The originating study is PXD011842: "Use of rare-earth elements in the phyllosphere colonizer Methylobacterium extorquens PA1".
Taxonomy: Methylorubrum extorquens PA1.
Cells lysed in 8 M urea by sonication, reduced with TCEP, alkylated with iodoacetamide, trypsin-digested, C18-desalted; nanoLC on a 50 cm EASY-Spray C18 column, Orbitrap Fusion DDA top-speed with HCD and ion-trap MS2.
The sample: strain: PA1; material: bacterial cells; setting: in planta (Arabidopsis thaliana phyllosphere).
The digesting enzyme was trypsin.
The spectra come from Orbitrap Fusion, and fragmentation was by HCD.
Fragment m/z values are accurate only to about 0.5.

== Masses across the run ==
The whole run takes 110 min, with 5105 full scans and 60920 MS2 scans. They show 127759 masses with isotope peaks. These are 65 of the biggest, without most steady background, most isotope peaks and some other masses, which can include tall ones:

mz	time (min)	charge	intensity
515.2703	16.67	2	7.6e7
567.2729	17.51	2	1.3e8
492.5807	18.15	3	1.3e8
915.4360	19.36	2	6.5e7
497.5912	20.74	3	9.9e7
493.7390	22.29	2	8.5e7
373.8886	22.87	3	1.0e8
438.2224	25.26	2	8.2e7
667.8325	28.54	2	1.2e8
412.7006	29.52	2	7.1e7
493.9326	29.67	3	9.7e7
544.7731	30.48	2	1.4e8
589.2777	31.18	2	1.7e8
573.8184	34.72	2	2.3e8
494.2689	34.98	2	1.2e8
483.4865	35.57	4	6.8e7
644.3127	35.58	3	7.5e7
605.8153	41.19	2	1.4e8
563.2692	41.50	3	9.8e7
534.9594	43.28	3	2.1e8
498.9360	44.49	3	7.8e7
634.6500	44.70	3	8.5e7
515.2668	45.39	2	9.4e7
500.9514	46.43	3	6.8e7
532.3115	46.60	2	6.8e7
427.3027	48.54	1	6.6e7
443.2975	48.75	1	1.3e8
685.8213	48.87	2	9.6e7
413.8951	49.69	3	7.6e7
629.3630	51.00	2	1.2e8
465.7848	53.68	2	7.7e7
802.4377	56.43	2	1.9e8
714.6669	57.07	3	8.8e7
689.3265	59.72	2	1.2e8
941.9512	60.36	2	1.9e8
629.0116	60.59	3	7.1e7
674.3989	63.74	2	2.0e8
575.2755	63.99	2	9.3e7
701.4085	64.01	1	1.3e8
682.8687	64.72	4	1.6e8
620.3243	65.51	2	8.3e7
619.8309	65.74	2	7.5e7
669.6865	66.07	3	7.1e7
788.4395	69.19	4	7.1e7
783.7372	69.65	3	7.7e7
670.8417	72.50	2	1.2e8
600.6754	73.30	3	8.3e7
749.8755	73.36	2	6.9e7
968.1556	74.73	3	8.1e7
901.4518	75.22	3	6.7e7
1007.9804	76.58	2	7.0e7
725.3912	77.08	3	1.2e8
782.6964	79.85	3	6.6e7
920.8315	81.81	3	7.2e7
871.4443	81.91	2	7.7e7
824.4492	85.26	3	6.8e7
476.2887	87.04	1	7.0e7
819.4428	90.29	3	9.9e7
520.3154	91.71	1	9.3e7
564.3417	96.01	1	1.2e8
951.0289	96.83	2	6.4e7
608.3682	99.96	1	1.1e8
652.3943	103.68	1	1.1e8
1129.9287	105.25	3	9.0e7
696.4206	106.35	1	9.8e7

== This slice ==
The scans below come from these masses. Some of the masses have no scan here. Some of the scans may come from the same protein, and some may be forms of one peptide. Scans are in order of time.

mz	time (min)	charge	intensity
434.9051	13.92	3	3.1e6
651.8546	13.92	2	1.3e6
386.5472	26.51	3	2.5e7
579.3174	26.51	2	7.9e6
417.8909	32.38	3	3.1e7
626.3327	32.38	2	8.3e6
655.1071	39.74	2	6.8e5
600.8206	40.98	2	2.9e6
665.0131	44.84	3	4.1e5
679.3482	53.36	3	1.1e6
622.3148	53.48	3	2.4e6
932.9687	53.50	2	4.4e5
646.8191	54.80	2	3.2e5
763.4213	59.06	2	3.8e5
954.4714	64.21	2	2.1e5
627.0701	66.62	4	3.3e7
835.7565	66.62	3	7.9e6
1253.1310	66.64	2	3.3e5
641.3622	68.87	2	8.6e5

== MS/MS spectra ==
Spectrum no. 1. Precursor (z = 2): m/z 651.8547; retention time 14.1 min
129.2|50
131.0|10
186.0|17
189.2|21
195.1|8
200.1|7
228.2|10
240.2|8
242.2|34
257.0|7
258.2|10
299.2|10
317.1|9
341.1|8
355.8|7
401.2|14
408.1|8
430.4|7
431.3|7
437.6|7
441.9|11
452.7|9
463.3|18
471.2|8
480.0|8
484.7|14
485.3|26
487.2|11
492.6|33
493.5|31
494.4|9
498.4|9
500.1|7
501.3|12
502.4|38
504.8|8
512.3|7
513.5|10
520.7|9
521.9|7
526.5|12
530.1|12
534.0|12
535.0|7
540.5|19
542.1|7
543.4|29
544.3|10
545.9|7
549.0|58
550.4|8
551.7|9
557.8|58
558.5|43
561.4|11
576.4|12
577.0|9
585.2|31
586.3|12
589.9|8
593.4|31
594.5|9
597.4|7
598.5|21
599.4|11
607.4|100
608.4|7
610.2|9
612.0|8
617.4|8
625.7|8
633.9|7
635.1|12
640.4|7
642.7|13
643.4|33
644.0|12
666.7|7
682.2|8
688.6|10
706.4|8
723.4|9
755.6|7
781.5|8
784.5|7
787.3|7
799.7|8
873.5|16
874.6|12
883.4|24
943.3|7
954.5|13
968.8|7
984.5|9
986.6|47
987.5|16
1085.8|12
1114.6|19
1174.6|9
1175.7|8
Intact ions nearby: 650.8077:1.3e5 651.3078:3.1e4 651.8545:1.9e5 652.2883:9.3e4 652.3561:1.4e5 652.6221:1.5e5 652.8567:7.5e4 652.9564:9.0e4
Fragment ions:
m/z 189.2: y2
m/z 317.1: y3
m/z 430.4: y4
m/z 558.5: y5
m/z 1174.6: y12
m/z 401.2: b4
m/z 617.4: b6
m/z 873.5: b9
m/z 986.6: b10
m/z 1114.6: b11
m/z 557.8: b11++
m/z 607.4: b12++
m/z 299.2: y3-H2O
m/z 597.4: y6-H2O
m/z 755.6: y8-H2O
m/z 512.3: b5-H2O
m/z 874.6: b9 M+1
m/z 987.5: b10 M+1
m/z 1175.7: y12 M+1
Hits:
- KSGKESAGQLQVA: 0.99
From: Cold-shock DNA-binding domain protein (TK0001_4950, A0A2N9AW19, Methylorubrum extorquens)

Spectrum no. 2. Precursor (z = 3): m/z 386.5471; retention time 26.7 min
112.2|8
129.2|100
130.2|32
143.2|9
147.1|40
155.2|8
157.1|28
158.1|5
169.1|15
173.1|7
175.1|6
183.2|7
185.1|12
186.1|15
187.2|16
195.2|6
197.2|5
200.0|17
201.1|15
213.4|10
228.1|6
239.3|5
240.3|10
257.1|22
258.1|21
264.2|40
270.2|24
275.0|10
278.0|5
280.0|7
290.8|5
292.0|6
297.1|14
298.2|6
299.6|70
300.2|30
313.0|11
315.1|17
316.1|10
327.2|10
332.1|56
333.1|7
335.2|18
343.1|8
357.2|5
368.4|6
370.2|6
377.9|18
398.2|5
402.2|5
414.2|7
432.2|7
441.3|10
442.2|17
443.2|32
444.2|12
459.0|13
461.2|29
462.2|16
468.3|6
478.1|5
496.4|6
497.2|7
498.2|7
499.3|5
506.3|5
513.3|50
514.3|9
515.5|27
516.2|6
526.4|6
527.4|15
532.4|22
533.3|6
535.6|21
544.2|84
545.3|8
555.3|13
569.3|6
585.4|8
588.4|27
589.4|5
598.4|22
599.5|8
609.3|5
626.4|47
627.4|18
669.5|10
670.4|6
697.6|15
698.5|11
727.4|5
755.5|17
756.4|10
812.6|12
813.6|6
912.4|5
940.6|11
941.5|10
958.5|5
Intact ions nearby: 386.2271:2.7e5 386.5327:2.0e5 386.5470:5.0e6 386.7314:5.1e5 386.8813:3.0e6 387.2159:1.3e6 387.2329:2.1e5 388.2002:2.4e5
Fragment ions:
m/z 147.1: y1
m/z 275.0: y2
m/z 332.1: y3
m/z 461.2: y4
m/z 532.4: y5
m/z 459.0: y8++
m/z 515.5: y9++
m/z 544.2: y10++
m/z 129.2: b2
m/z 398.2: b4
m/z 513.3: b5
m/z 626.4: b6
m/z 697.6: b7
m/z 442.2: b9++
m/z 257.1: b5++ or y2-H2O
m/z 514.3: b5 M+1
m/z 533.3: y5 M+1
m/z 627.4: b6 M+1
Hits:
- AGLRDLAEGQK: 0.99
From: Cold-shock DNA-binding domain protein (TK0001_4950, A0A2N9AW19, Methylorubrum extorquens)

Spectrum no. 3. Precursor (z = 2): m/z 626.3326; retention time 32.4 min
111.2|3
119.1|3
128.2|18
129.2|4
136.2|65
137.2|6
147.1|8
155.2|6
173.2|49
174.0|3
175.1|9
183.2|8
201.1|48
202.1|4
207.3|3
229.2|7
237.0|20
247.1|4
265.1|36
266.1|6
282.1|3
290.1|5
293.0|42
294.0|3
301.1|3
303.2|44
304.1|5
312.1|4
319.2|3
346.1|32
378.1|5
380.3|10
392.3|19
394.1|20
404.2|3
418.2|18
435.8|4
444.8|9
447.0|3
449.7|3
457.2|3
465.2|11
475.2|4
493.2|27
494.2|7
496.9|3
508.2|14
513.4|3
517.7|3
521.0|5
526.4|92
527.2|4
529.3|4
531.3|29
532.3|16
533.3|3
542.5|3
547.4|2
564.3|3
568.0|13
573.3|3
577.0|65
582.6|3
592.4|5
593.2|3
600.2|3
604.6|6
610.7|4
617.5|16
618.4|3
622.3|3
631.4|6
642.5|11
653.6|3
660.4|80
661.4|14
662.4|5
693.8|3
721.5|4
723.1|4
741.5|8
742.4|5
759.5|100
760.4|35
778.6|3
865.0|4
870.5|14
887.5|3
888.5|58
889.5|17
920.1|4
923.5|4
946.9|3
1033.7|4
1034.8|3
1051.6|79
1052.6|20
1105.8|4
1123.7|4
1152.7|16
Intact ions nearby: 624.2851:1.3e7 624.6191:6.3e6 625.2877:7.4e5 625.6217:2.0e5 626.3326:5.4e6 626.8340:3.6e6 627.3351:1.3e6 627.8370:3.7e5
Fragment ions:
m/z 147.1: y1
m/z 303.2: y2
m/z 418.2: y3
m/z 531.3: y4
m/z 660.4: y5
m/z 759.5: y6
m/z 380.3: y6++
m/z 888.5: y7
m/z 444.8: y7++
m/z 1051.6: y8
m/z 526.4: y8++
m/z 1152.7: y9
m/z 577.0: y9++
m/z 201.1: b2
m/z 493.2: b4
m/z 592.4: b5
m/z 513.4: y4-H2O
m/z 741.5: y6-H2O
m/z 870.5: y7-H2O
m/z 568.0: y9-H2O++
m/z 183.2: b2-H2O
m/z 346.1: b3-H2O
m/z 475.2: b4-H2O
m/z 173.2: a2
m/z 465.2: a4
m/z 564.3: a5
m/z 617.5: parent-H2O++
m/z 136.2: immonium Y
m/z 494.2: b4 M+1
m/z 661.4: y5 M+1
m/z 760.4: y6 M+1
m/z 889.5: y7 M+1
m/z 1052.6: y8 M+1
Hits:
- VTYEVEIDRK: 0.99
From: Cold-shock DNA-binding domain protein (TK0001_4950, A0A2N9AW19, Methylorubrum extorquens)

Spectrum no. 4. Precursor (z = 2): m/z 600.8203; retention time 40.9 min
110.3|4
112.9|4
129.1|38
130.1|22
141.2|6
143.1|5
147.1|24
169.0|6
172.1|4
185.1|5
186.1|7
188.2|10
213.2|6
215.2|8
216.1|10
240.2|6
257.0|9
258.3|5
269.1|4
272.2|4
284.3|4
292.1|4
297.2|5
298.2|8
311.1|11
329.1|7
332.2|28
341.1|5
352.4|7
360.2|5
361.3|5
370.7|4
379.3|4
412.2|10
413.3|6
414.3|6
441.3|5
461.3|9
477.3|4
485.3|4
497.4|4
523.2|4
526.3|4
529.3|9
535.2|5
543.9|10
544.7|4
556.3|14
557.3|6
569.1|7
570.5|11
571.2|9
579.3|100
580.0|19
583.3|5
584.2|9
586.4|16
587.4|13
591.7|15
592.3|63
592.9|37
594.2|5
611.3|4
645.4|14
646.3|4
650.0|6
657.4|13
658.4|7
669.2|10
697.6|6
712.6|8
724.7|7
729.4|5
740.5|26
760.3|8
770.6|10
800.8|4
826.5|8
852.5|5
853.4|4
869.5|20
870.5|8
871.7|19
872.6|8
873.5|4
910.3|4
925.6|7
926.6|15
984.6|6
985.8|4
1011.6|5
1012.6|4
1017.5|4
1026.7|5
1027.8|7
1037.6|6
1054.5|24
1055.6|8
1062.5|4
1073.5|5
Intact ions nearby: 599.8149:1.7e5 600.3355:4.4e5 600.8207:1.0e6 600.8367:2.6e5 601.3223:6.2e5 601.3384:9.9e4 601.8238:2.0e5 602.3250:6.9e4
Compared with scan 2, this peptide measures about 43.01 Da heavier. Shared peaks include that scan's y1, y3, y4 and y10++. Moved by the same mass: scan 2's b2 to 172.1, b4 to 441.3, b5 to 556.3, b7 to 740.5.
Fragment ions:
m/z 147.1: y1
m/z 332.2: y3
m/z 461.3: y4
m/z 645.4: y6
m/z 760.3: y7
m/z 543.9: y10++
m/z 172.1: b2
m/z 441.3: b4
m/z 556.3: b5
m/z 740.5: b7
m/z 869.5: b8
m/z 926.6: b9
m/z 1054.5: b10
m/z 129.1: y1-H2O
m/z 1011.6: y9-H2O
m/z 852.5: b8-NH3
m/z 1037.6: b10-NH3
m/z 591.7: parent-H2O++
m/z 557.3: b5 M+1
m/z 646.3: y6 M+1
m/z 870.5: b8 M+1
m/z 1055.6: b10 M+1
Hits:
- (carb)-AGLRDLAEGQK: 0.75
From: Cold-shock DNA-binding domain protein (TK0001_4950, A0A2N9AW19, Methylorubrum extorquens), if the peptide is right

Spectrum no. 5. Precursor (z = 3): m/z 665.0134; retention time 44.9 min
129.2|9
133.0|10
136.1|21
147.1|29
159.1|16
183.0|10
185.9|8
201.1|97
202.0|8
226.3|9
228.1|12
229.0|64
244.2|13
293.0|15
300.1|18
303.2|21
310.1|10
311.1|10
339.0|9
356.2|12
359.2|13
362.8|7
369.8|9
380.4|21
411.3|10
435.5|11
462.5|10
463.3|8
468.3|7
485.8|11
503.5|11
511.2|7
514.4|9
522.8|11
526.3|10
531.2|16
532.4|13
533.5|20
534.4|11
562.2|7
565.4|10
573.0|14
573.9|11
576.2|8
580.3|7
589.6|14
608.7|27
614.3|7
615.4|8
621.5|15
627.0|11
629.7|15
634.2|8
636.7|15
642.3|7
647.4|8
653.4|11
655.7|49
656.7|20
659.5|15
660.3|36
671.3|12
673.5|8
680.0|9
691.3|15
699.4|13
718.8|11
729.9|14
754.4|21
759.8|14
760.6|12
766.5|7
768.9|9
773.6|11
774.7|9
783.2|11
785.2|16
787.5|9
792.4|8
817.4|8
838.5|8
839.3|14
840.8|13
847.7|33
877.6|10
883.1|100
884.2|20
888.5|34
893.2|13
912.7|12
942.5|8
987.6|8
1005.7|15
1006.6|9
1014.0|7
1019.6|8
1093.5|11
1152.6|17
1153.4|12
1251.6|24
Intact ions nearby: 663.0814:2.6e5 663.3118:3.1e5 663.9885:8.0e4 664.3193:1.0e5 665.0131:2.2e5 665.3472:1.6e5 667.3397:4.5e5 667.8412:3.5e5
Compared with scan 3, the neutral mass is about 741.37 Da heavier. Shared peaks include that scan's y1, y2, y4, y5, y7, y8++ and y9. Shifted by that mass: scan 3's b2 to 942.5 (b9 here).
Fragment ions:
m/z 147.1: y1
m/z 303.2: y2
m/z 531.2: y4
m/z 660.3: y5
m/z 888.5: y7
m/z 526.3: y8++
m/z 1152.6: y9
m/z 1251.6: y10
m/z 754.4: y12++
m/z 783.2: y13++
m/z 847.7: y14++
m/z 883.1: y15++
m/z 229.0: b2
m/z 300.1: b3
m/z 614.3: b6
m/z 942.5: b9
m/z 642.3: y5-H2O
m/z 838.5: y14-H2O++
m/z 468.3: b5-H2O
m/z 201.1: a2
m/z 136.1: immonium Y
m/z 1153.4: y9 M+1
Hits:
- DLAEGQKVTYEVEIDRK: 0.99
From: Cold-shock DNA-binding domain protein (TK0001_4950, A0A2N9AW19, Methylorubrum extorquens)

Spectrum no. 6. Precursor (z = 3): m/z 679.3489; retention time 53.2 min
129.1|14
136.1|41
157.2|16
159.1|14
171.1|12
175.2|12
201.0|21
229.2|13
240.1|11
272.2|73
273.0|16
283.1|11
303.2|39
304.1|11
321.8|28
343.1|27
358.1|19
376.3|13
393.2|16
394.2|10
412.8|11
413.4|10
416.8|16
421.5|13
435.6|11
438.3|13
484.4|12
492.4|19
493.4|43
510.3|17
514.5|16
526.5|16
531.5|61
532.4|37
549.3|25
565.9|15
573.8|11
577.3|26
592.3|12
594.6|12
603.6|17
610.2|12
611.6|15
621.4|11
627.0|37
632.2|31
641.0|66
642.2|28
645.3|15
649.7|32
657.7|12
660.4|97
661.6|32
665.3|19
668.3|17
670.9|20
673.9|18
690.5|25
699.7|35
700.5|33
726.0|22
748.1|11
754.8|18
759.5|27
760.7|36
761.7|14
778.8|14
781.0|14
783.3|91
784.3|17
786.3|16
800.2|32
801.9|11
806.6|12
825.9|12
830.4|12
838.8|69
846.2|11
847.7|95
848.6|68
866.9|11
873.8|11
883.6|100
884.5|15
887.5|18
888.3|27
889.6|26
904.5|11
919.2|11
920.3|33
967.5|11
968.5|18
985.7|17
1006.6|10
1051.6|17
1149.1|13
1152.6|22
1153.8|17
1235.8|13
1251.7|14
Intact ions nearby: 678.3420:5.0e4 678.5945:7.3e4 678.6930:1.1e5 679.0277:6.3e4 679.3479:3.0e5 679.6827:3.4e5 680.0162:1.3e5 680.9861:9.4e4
Against scan 5, the neutral mass is about 43.01 Da heavier. Shared peaks include that scan's y5, y7, y8++, y9, y10, y12++, y13++ and y14++. Moved by the same mass: that scan's b2 to 272.2, b3 to 343.1, b9 to 985.7.
Fragment ions:
m/z 303.2: y2
m/z 531.5: y4
m/z 660.4: y5
m/z 759.5: y6
m/z 888.3: y7
m/z 1051.6: y8
m/z 526.5: y8++
m/z 1152.6: y9
m/z 1251.7: y10
m/z 690.5: y11++
m/z 754.8: y12++
m/z 783.3: y13++
m/z 847.7: y14++
m/z 159.1: b1
m/z 272.2: b2
m/z 343.1: b3
m/z 393.2: b7++
m/z 985.7: b9
m/z 493.4: b9++
m/z 129.1: y1-H2O
m/z 136.1: immonium Y
m/z 661.6: y5 M+1
m/z 1153.8: y9 M+1
Hits:
- (carb)-DLAEGQKVTYEVEIDRK: 0.75
From: Cold-shock DNA-binding domain protein (TK0001_4950, A0A2N9AW19, Methylorubrum extorquens), if the peptide is right

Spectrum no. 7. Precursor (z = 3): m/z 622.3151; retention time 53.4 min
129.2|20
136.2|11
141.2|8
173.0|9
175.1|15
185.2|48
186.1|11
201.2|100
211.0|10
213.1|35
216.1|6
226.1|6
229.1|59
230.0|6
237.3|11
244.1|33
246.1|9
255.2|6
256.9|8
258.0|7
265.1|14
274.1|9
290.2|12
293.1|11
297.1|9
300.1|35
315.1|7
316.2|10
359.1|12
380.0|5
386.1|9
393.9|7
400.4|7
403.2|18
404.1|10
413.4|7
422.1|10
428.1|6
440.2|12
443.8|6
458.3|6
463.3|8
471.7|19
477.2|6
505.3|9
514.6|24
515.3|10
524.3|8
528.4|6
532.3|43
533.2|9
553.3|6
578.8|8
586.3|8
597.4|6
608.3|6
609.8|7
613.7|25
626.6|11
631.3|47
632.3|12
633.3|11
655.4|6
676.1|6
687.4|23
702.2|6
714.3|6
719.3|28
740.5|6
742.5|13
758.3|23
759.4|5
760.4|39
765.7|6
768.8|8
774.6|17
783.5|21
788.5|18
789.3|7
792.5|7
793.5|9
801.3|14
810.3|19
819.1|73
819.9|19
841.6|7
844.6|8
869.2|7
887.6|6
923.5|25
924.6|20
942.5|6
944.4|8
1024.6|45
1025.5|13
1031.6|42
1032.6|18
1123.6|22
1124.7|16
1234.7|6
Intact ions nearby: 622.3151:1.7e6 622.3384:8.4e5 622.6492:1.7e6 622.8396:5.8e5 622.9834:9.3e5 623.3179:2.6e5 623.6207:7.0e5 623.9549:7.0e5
Against scan 5, this peptide measures about 128.09 Da lighter. Shared peaks include that scan's b2, b3 and b9. Moved by the same mass: scan 5's y2 to 175.1 (y1 here), y4 to 403.2 (y3 here), y5 to 532.3 (y4 here), y7 to 760.4 (y6 here), y9 to 1024.6 (y8 here).
Fragment ions:
m/z 175.1: y1
m/z 290.2: y2
m/z 403.2: y3
m/z 532.3: y4
m/z 631.3: y5
m/z 316.2: y5++
m/z 760.4: y6
m/z 923.5: y7
m/z 1024.6: y8
m/z 1123.6: y9
m/z 626.6: y10++
m/z 719.3: y12++
m/z 783.5: y13++
m/z 819.1: y14++
m/z 229.1: b2
m/z 300.1: b3
m/z 742.5: b7
m/z 841.6: b8
m/z 942.5: b9
m/z 471.7: b9++
m/z 788.5: b14++
m/z 515.3: y4-NH3
m/z 211.0: b2-H2O
m/z 201.2: a2
m/z 586.3: a6
m/z 136.2: immonium Y
m/z 533.2: y4 M+1
m/z 632.3: y5 M+1
m/z 1025.5: y8 M+1
m/z 1124.7: y9 M+1
Hits:
- DLAEGQKVTYEVEIDR: 0.99
From: Cold-shock DNA-binding domain protein (TK0001_4950, A0A2N9AW19, Methylorubrum extorquens)

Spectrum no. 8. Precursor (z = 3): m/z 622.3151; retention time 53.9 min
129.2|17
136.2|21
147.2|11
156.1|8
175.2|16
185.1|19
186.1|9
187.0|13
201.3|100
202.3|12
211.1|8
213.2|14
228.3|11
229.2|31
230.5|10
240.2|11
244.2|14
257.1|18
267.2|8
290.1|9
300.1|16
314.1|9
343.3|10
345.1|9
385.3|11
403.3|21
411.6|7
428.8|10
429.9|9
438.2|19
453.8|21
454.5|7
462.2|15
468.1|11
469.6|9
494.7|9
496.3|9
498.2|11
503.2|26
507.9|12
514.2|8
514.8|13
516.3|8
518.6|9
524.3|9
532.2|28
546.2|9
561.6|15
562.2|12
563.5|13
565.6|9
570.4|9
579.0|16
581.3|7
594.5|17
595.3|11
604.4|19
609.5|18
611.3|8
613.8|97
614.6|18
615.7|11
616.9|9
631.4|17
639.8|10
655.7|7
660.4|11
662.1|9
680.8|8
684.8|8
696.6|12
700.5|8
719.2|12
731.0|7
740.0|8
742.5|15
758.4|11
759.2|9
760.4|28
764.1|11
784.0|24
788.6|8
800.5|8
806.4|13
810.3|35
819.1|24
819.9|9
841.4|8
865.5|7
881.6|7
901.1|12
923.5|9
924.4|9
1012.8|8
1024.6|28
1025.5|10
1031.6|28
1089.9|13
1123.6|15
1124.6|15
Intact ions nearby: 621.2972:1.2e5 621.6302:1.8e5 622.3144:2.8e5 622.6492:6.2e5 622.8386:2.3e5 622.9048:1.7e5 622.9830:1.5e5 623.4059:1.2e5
Same precursor as scan 7 and at about the same time. Recurring here: that scan's y3, y5, y6, y7, y8, y9, y12++ and y14++.
Fragment ions:
m/z 175.2: y1
m/z 403.3: y3
m/z 631.4: y5
m/z 760.4: y6
m/z 923.5: y7
m/z 1024.6: y8
m/z 1123.6: y9
m/z 719.2: y12++
m/z 819.1: y14++
m/z 229.2: b2
m/z 742.5: b7
m/z 841.4: b8
m/z 788.6: b14++
m/z 385.3: y3-H2O
m/z 201.3: a2
m/z 136.2: immonium Y
m/z 1025.5: y8 M+1
Hits:
- DLAEGQKVTYEVEIDR: 0.99
From: Cold-shock DNA-binding domain protein (TK0001_4950, A0A2N9AW19, Methylorubrum extorquens)

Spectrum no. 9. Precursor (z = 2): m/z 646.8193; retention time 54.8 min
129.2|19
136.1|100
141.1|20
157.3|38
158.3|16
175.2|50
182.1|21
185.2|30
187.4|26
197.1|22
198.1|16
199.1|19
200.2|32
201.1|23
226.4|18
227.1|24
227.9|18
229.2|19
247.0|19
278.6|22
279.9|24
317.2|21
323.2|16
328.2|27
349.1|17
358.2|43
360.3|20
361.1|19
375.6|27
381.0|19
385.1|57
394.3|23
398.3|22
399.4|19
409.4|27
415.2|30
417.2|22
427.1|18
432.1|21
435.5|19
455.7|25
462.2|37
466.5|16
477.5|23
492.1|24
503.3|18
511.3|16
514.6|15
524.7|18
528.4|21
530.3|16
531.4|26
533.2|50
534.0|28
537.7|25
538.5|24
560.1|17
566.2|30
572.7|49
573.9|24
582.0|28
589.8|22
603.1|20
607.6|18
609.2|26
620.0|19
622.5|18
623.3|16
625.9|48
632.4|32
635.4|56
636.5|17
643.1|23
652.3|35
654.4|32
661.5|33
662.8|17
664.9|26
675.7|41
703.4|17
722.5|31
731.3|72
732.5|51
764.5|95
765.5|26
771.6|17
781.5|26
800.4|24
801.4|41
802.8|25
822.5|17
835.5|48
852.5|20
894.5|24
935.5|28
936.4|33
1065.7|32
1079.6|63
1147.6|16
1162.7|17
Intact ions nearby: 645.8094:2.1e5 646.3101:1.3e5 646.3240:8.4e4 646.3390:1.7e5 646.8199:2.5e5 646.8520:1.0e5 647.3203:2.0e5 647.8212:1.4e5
Fragment ions:
m/z 175.2: y1
m/z 317.2: y3
m/z 432.1: y4
m/z 533.2: y5
m/z 632.4: y6
m/z 731.3: y7
m/z 935.5: y9
m/z 358.2: b3
m/z 415.2: b4
m/z 229.2: b2 or y2-NH3
Hits:
- MPEGFVVTDAAR: 0.90
From: Transcriptional regulator PpsR (ppsR, A0A1S1P639, Methylorubrum extorquens)

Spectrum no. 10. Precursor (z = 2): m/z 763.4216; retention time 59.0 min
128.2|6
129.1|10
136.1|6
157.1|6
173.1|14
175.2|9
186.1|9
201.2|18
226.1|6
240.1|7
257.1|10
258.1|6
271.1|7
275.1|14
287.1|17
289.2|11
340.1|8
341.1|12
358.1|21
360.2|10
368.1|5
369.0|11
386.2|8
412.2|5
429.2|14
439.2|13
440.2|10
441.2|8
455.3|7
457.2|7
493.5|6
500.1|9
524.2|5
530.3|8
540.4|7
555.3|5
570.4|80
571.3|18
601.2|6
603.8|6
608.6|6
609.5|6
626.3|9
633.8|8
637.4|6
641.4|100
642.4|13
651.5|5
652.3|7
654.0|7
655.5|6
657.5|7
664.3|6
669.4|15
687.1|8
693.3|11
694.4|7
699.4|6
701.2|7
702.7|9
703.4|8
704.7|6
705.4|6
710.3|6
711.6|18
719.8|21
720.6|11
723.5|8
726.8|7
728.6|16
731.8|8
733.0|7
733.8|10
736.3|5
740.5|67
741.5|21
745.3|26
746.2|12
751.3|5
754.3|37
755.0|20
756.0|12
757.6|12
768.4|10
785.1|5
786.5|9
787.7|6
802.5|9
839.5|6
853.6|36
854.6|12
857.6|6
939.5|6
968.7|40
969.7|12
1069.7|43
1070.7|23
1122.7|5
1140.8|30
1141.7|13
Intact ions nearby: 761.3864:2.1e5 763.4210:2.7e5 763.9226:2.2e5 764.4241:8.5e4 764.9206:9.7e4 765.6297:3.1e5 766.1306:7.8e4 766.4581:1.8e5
Fragment ions:
m/z 175.2: y1
m/z 289.2: y3
m/z 360.2: y4
m/z 570.4: y6
m/z 641.4: y7
m/z 740.5: y8
m/z 853.6: y9
m/z 968.7: y10
m/z 1069.7: y11
m/z 1140.8: y12
m/z 201.2: b2
m/z 386.2: b4
m/z 457.2: b5
m/z 786.5: b8
m/z 157.1: y1-H2O
m/z 271.1: y3-H2O
m/z 455.3: y5-H2O
m/z 723.5: y8-NH3
m/z 1122.7: y12-H2O
m/z 240.1: b3-H2O
m/z 540.4: b6-H2O
m/z 655.5: b7-H2O
m/z 768.4: b8-H2O
m/z 939.5: b10-NH3
m/z 173.1: a2
m/z 530.3: a6
m/z 857.6: a9
m/z 754.3: parent-H2O++
m/z 571.3: y6 M+1
m/z 642.4: y7 M+1
m/z 741.5: y8 M+1
m/z 854.6: y9 M+1
m/z 969.7: y10 M+1
m/z 1070.7: y11 M+1
m/z 1141.7: y12 M+1
Hits:
- VTGQATDLVAPLAGGR: 0.99
From: Transcriptional regulator PpsR (ppsR, A0A1S1P639, Methylorubrum extorquens)

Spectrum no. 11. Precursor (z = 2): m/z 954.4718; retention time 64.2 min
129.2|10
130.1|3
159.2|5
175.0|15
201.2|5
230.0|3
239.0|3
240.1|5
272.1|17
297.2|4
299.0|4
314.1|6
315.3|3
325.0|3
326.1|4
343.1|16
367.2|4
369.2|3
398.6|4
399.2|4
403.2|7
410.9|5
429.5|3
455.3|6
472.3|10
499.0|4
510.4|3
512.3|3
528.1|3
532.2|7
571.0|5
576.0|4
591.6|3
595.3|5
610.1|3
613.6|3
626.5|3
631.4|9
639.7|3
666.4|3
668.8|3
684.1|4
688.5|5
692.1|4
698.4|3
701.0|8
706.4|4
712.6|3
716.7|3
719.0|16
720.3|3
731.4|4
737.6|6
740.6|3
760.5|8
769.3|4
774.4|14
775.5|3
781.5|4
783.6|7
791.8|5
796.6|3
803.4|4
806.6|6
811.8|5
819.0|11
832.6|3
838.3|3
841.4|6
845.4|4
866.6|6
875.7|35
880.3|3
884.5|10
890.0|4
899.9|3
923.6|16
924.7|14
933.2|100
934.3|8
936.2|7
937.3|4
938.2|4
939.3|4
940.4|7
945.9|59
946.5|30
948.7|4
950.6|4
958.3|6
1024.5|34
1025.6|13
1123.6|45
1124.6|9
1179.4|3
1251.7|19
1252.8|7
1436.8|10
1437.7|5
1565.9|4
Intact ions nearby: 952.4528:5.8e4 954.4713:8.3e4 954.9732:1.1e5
Against scan 7, the neutral mass is about 43.01 Da heavier. Shared peaks include scan 7's y4, y5, y6, y7, y8, y9, y12++ and y14++. Shifted by that mass: that scan's b2 to 272.1, b3 to 343.1, b8 to 884.5.
Fragment ions:
m/z 175.0: y1
m/z 403.2: y3
m/z 532.2: y4
m/z 631.4: y5
m/z 760.5: y6
m/z 923.6: y7
m/z 1024.5: y8
m/z 1123.6: y9
m/z 1251.7: y10
m/z 1436.8: y12
m/z 719.0: y12++
m/z 1565.9: y13
m/z 819.0: y14++
m/z 875.7: y15++
m/z 159.2: b1
m/z 272.1: b2
m/z 343.1: b3
m/z 472.3: b4
m/z 884.5: b8
m/z 774.4: y13-H2O++
m/z 945.9: parent-H2O++
m/z 1025.6: y8 M+1
m/z 1124.6: y9 M+1
m/z 1252.8: y10 M+1
m/z 1437.7: y12 M+1
Hits:
- (carb)-DLAEGQKVTYEVEIDR: 0.90
From: Cold-shock DNA-binding domain protein (TK0001_4950, A0A2N9AW19, Methylorubrum extorquens)

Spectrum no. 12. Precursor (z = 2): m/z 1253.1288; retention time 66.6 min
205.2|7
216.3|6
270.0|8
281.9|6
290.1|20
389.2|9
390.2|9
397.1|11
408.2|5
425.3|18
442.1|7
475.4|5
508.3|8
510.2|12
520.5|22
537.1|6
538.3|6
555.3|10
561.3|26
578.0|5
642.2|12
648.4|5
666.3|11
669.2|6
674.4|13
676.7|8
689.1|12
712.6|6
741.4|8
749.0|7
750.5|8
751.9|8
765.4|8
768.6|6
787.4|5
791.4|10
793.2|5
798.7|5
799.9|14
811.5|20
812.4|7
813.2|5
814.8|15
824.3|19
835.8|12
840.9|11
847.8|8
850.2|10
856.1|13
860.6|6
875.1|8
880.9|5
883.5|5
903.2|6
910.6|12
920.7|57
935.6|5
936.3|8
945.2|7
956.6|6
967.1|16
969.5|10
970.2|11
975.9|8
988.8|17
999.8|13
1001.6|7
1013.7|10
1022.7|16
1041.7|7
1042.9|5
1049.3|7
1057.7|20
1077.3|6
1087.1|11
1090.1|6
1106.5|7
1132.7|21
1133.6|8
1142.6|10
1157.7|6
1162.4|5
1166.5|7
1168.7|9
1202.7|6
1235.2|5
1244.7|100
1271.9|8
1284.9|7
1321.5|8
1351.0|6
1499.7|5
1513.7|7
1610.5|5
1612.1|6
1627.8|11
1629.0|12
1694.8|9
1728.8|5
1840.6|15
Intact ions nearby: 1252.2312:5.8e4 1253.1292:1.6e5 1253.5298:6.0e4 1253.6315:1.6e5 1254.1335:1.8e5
Fragment ions:
m/z 561.3: y5
m/z 674.4: y6
m/z 811.5: y7
m/z 910.6: y8
m/z 1057.7: y9
m/z 1271.9: y11
m/z 1513.7: y14
m/z 1627.8: y15
m/z 814.8: y15++
m/z 920.7: y17++
m/z 425.3: b4
m/z 538.3: b5
m/z 666.3: b6
m/z 1106.5: b11
m/z 1694.8: b16
m/z 408.2: b4-NH3
m/z 648.4: b6-H2O
m/z 860.6: b8-H2O
m/z 510.2: a5
m/z 812.4: y7 M+1
m/z 1629.0: y15 M+1
Hits:
- GYGFIQPDNGGKDVFVHISAVER: 0.99
From: Cold-shock DNA-binding domain protein (TK0001_4950, A0A2N9AW19, Methylorubrum extorquens)

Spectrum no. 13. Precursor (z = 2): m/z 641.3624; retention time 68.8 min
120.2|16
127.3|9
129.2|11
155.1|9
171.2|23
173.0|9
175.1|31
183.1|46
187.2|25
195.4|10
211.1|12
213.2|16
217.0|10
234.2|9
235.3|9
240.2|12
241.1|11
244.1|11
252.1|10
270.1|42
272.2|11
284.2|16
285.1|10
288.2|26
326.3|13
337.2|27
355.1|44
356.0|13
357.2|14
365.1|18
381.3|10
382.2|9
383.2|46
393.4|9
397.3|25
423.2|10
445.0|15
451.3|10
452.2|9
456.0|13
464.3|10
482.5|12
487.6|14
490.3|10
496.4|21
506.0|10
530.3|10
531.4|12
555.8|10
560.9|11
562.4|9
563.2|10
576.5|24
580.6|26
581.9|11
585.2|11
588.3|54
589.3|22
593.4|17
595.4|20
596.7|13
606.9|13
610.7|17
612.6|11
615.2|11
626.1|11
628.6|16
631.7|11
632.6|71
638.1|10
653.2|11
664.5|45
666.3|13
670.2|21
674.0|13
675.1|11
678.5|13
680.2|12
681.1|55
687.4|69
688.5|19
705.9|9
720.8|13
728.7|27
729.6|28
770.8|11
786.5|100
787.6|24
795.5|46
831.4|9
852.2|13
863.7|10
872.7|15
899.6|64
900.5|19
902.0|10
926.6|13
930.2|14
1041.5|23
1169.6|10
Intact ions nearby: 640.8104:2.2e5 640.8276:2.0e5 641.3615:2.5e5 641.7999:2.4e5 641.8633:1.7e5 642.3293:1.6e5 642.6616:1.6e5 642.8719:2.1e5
Fragment ions:
m/z 175.1: y1
m/z 288.2: y2
m/z 531.4: y4
m/z 588.3: y5
m/z 687.4: y6
m/z 786.5: y7
m/z 899.6: y8
m/z 173.0: b2
m/z 270.1: b3
m/z 383.2: b4
m/z 496.4: b5
m/z 595.4: b6
m/z 155.1: b2-H2O
m/z 252.1: b3-H2O
m/z 365.1: b4-H2O
m/z 632.6: parent-H2O++
m/z 589.3: y5 M+1
m/z 688.5: y6 M+1
m/z 787.6: y7 M+1
m/z 900.5: y8 M+1
Hits:
- DGPIIVVGQDLR: 0.99
From: Transcriptional regulator PpsR (ppsR, A0A1S1P639, Methylorubrum extorquens)

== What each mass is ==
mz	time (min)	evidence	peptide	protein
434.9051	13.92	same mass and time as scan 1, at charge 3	KSGKESAGQLQVA	Cold-shock DNA-binding domain protein (A0A2N9AW19)
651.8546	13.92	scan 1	KSGKESAGQLQVA	Cold-shock DNA-binding domain protein (A0A2N9AW19)
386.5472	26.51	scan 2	AGLRDLAEGQK	Cold-shock DNA-binding domain protein (A0A2N9AW19)
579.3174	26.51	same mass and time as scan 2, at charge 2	AGLRDLAEGQK	Cold-shock DNA-binding domain protein (A0A2N9AW19)
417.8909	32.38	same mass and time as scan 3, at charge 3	VTYEVEIDRK	Cold-shock DNA-binding domain protein (A0A2N9AW19)
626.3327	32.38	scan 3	VTYEVEIDRK	Cold-shock DNA-binding domain protein (A0A2N9AW19)
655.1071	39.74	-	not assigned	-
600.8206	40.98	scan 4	(carb)-AGLRDLAEGQK (uncertain)	Cold-shock DNA-binding domain protein (A0A2N9AW19), if the peptide is right
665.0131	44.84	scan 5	DLAEGQKVTYEVEIDRK	Cold-shock DNA-binding domain protein (A0A2N9AW19)
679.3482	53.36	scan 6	(carb)-DLAEGQKVTYEVEIDRK (uncertain)	Cold-shock DNA-binding domain protein (A0A2N9AW19), if the peptide is right
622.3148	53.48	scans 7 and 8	DLAEGQKVTYEVEIDR	Cold-shock DNA-binding domain protein (A0A2N9AW19)
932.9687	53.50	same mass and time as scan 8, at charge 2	DLAEGQKVTYEVEIDR	Cold-shock DNA-binding domain protein (A0A2N9AW19)
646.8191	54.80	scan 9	MPEGFVVTDAAR	ppsR
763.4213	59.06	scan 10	VTGQATDLVAPLAGGR	ppsR
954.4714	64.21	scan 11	(carb)-DLAEGQKVTYEVEIDR	Cold-shock DNA-binding domain protein (A0A2N9AW19)
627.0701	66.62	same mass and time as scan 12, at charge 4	GYGFIQPDNGGKDVFVHISAVER	Cold-shock DNA-binding domain protein (A0A2N9AW19)
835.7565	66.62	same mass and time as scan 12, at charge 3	GYGFIQPDNGGKDVFVHISAVER	Cold-shock DNA-binding domain protein (A0A2N9AW19)
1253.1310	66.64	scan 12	GYGFIQPDNGGKDVFVHISAVER	Cold-shock DNA-binding domain protein (A0A2N9AW19)
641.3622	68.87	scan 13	DGPIIVVGQDLR	ppsR

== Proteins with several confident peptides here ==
- Scans 1, 2, 3, 5, 7, 8, 11 and 12: 6 peptides of Cold-shock DNA-binding domain protein (TK0001_4950, A0A2N9AW19, Methylorubrum extorquens). These scans cover residues 141-196 of its 196 residues. Scans 4 and 6 may belong here too.
- Scans 9, 10 and 13: 3 peptides of Transcriptional regulator PpsR (ppsR, A0A1S1P639, Methylorubrum extorquens). These scans cover residues 126-137, 232-247 and 293-304 of its 486 residues.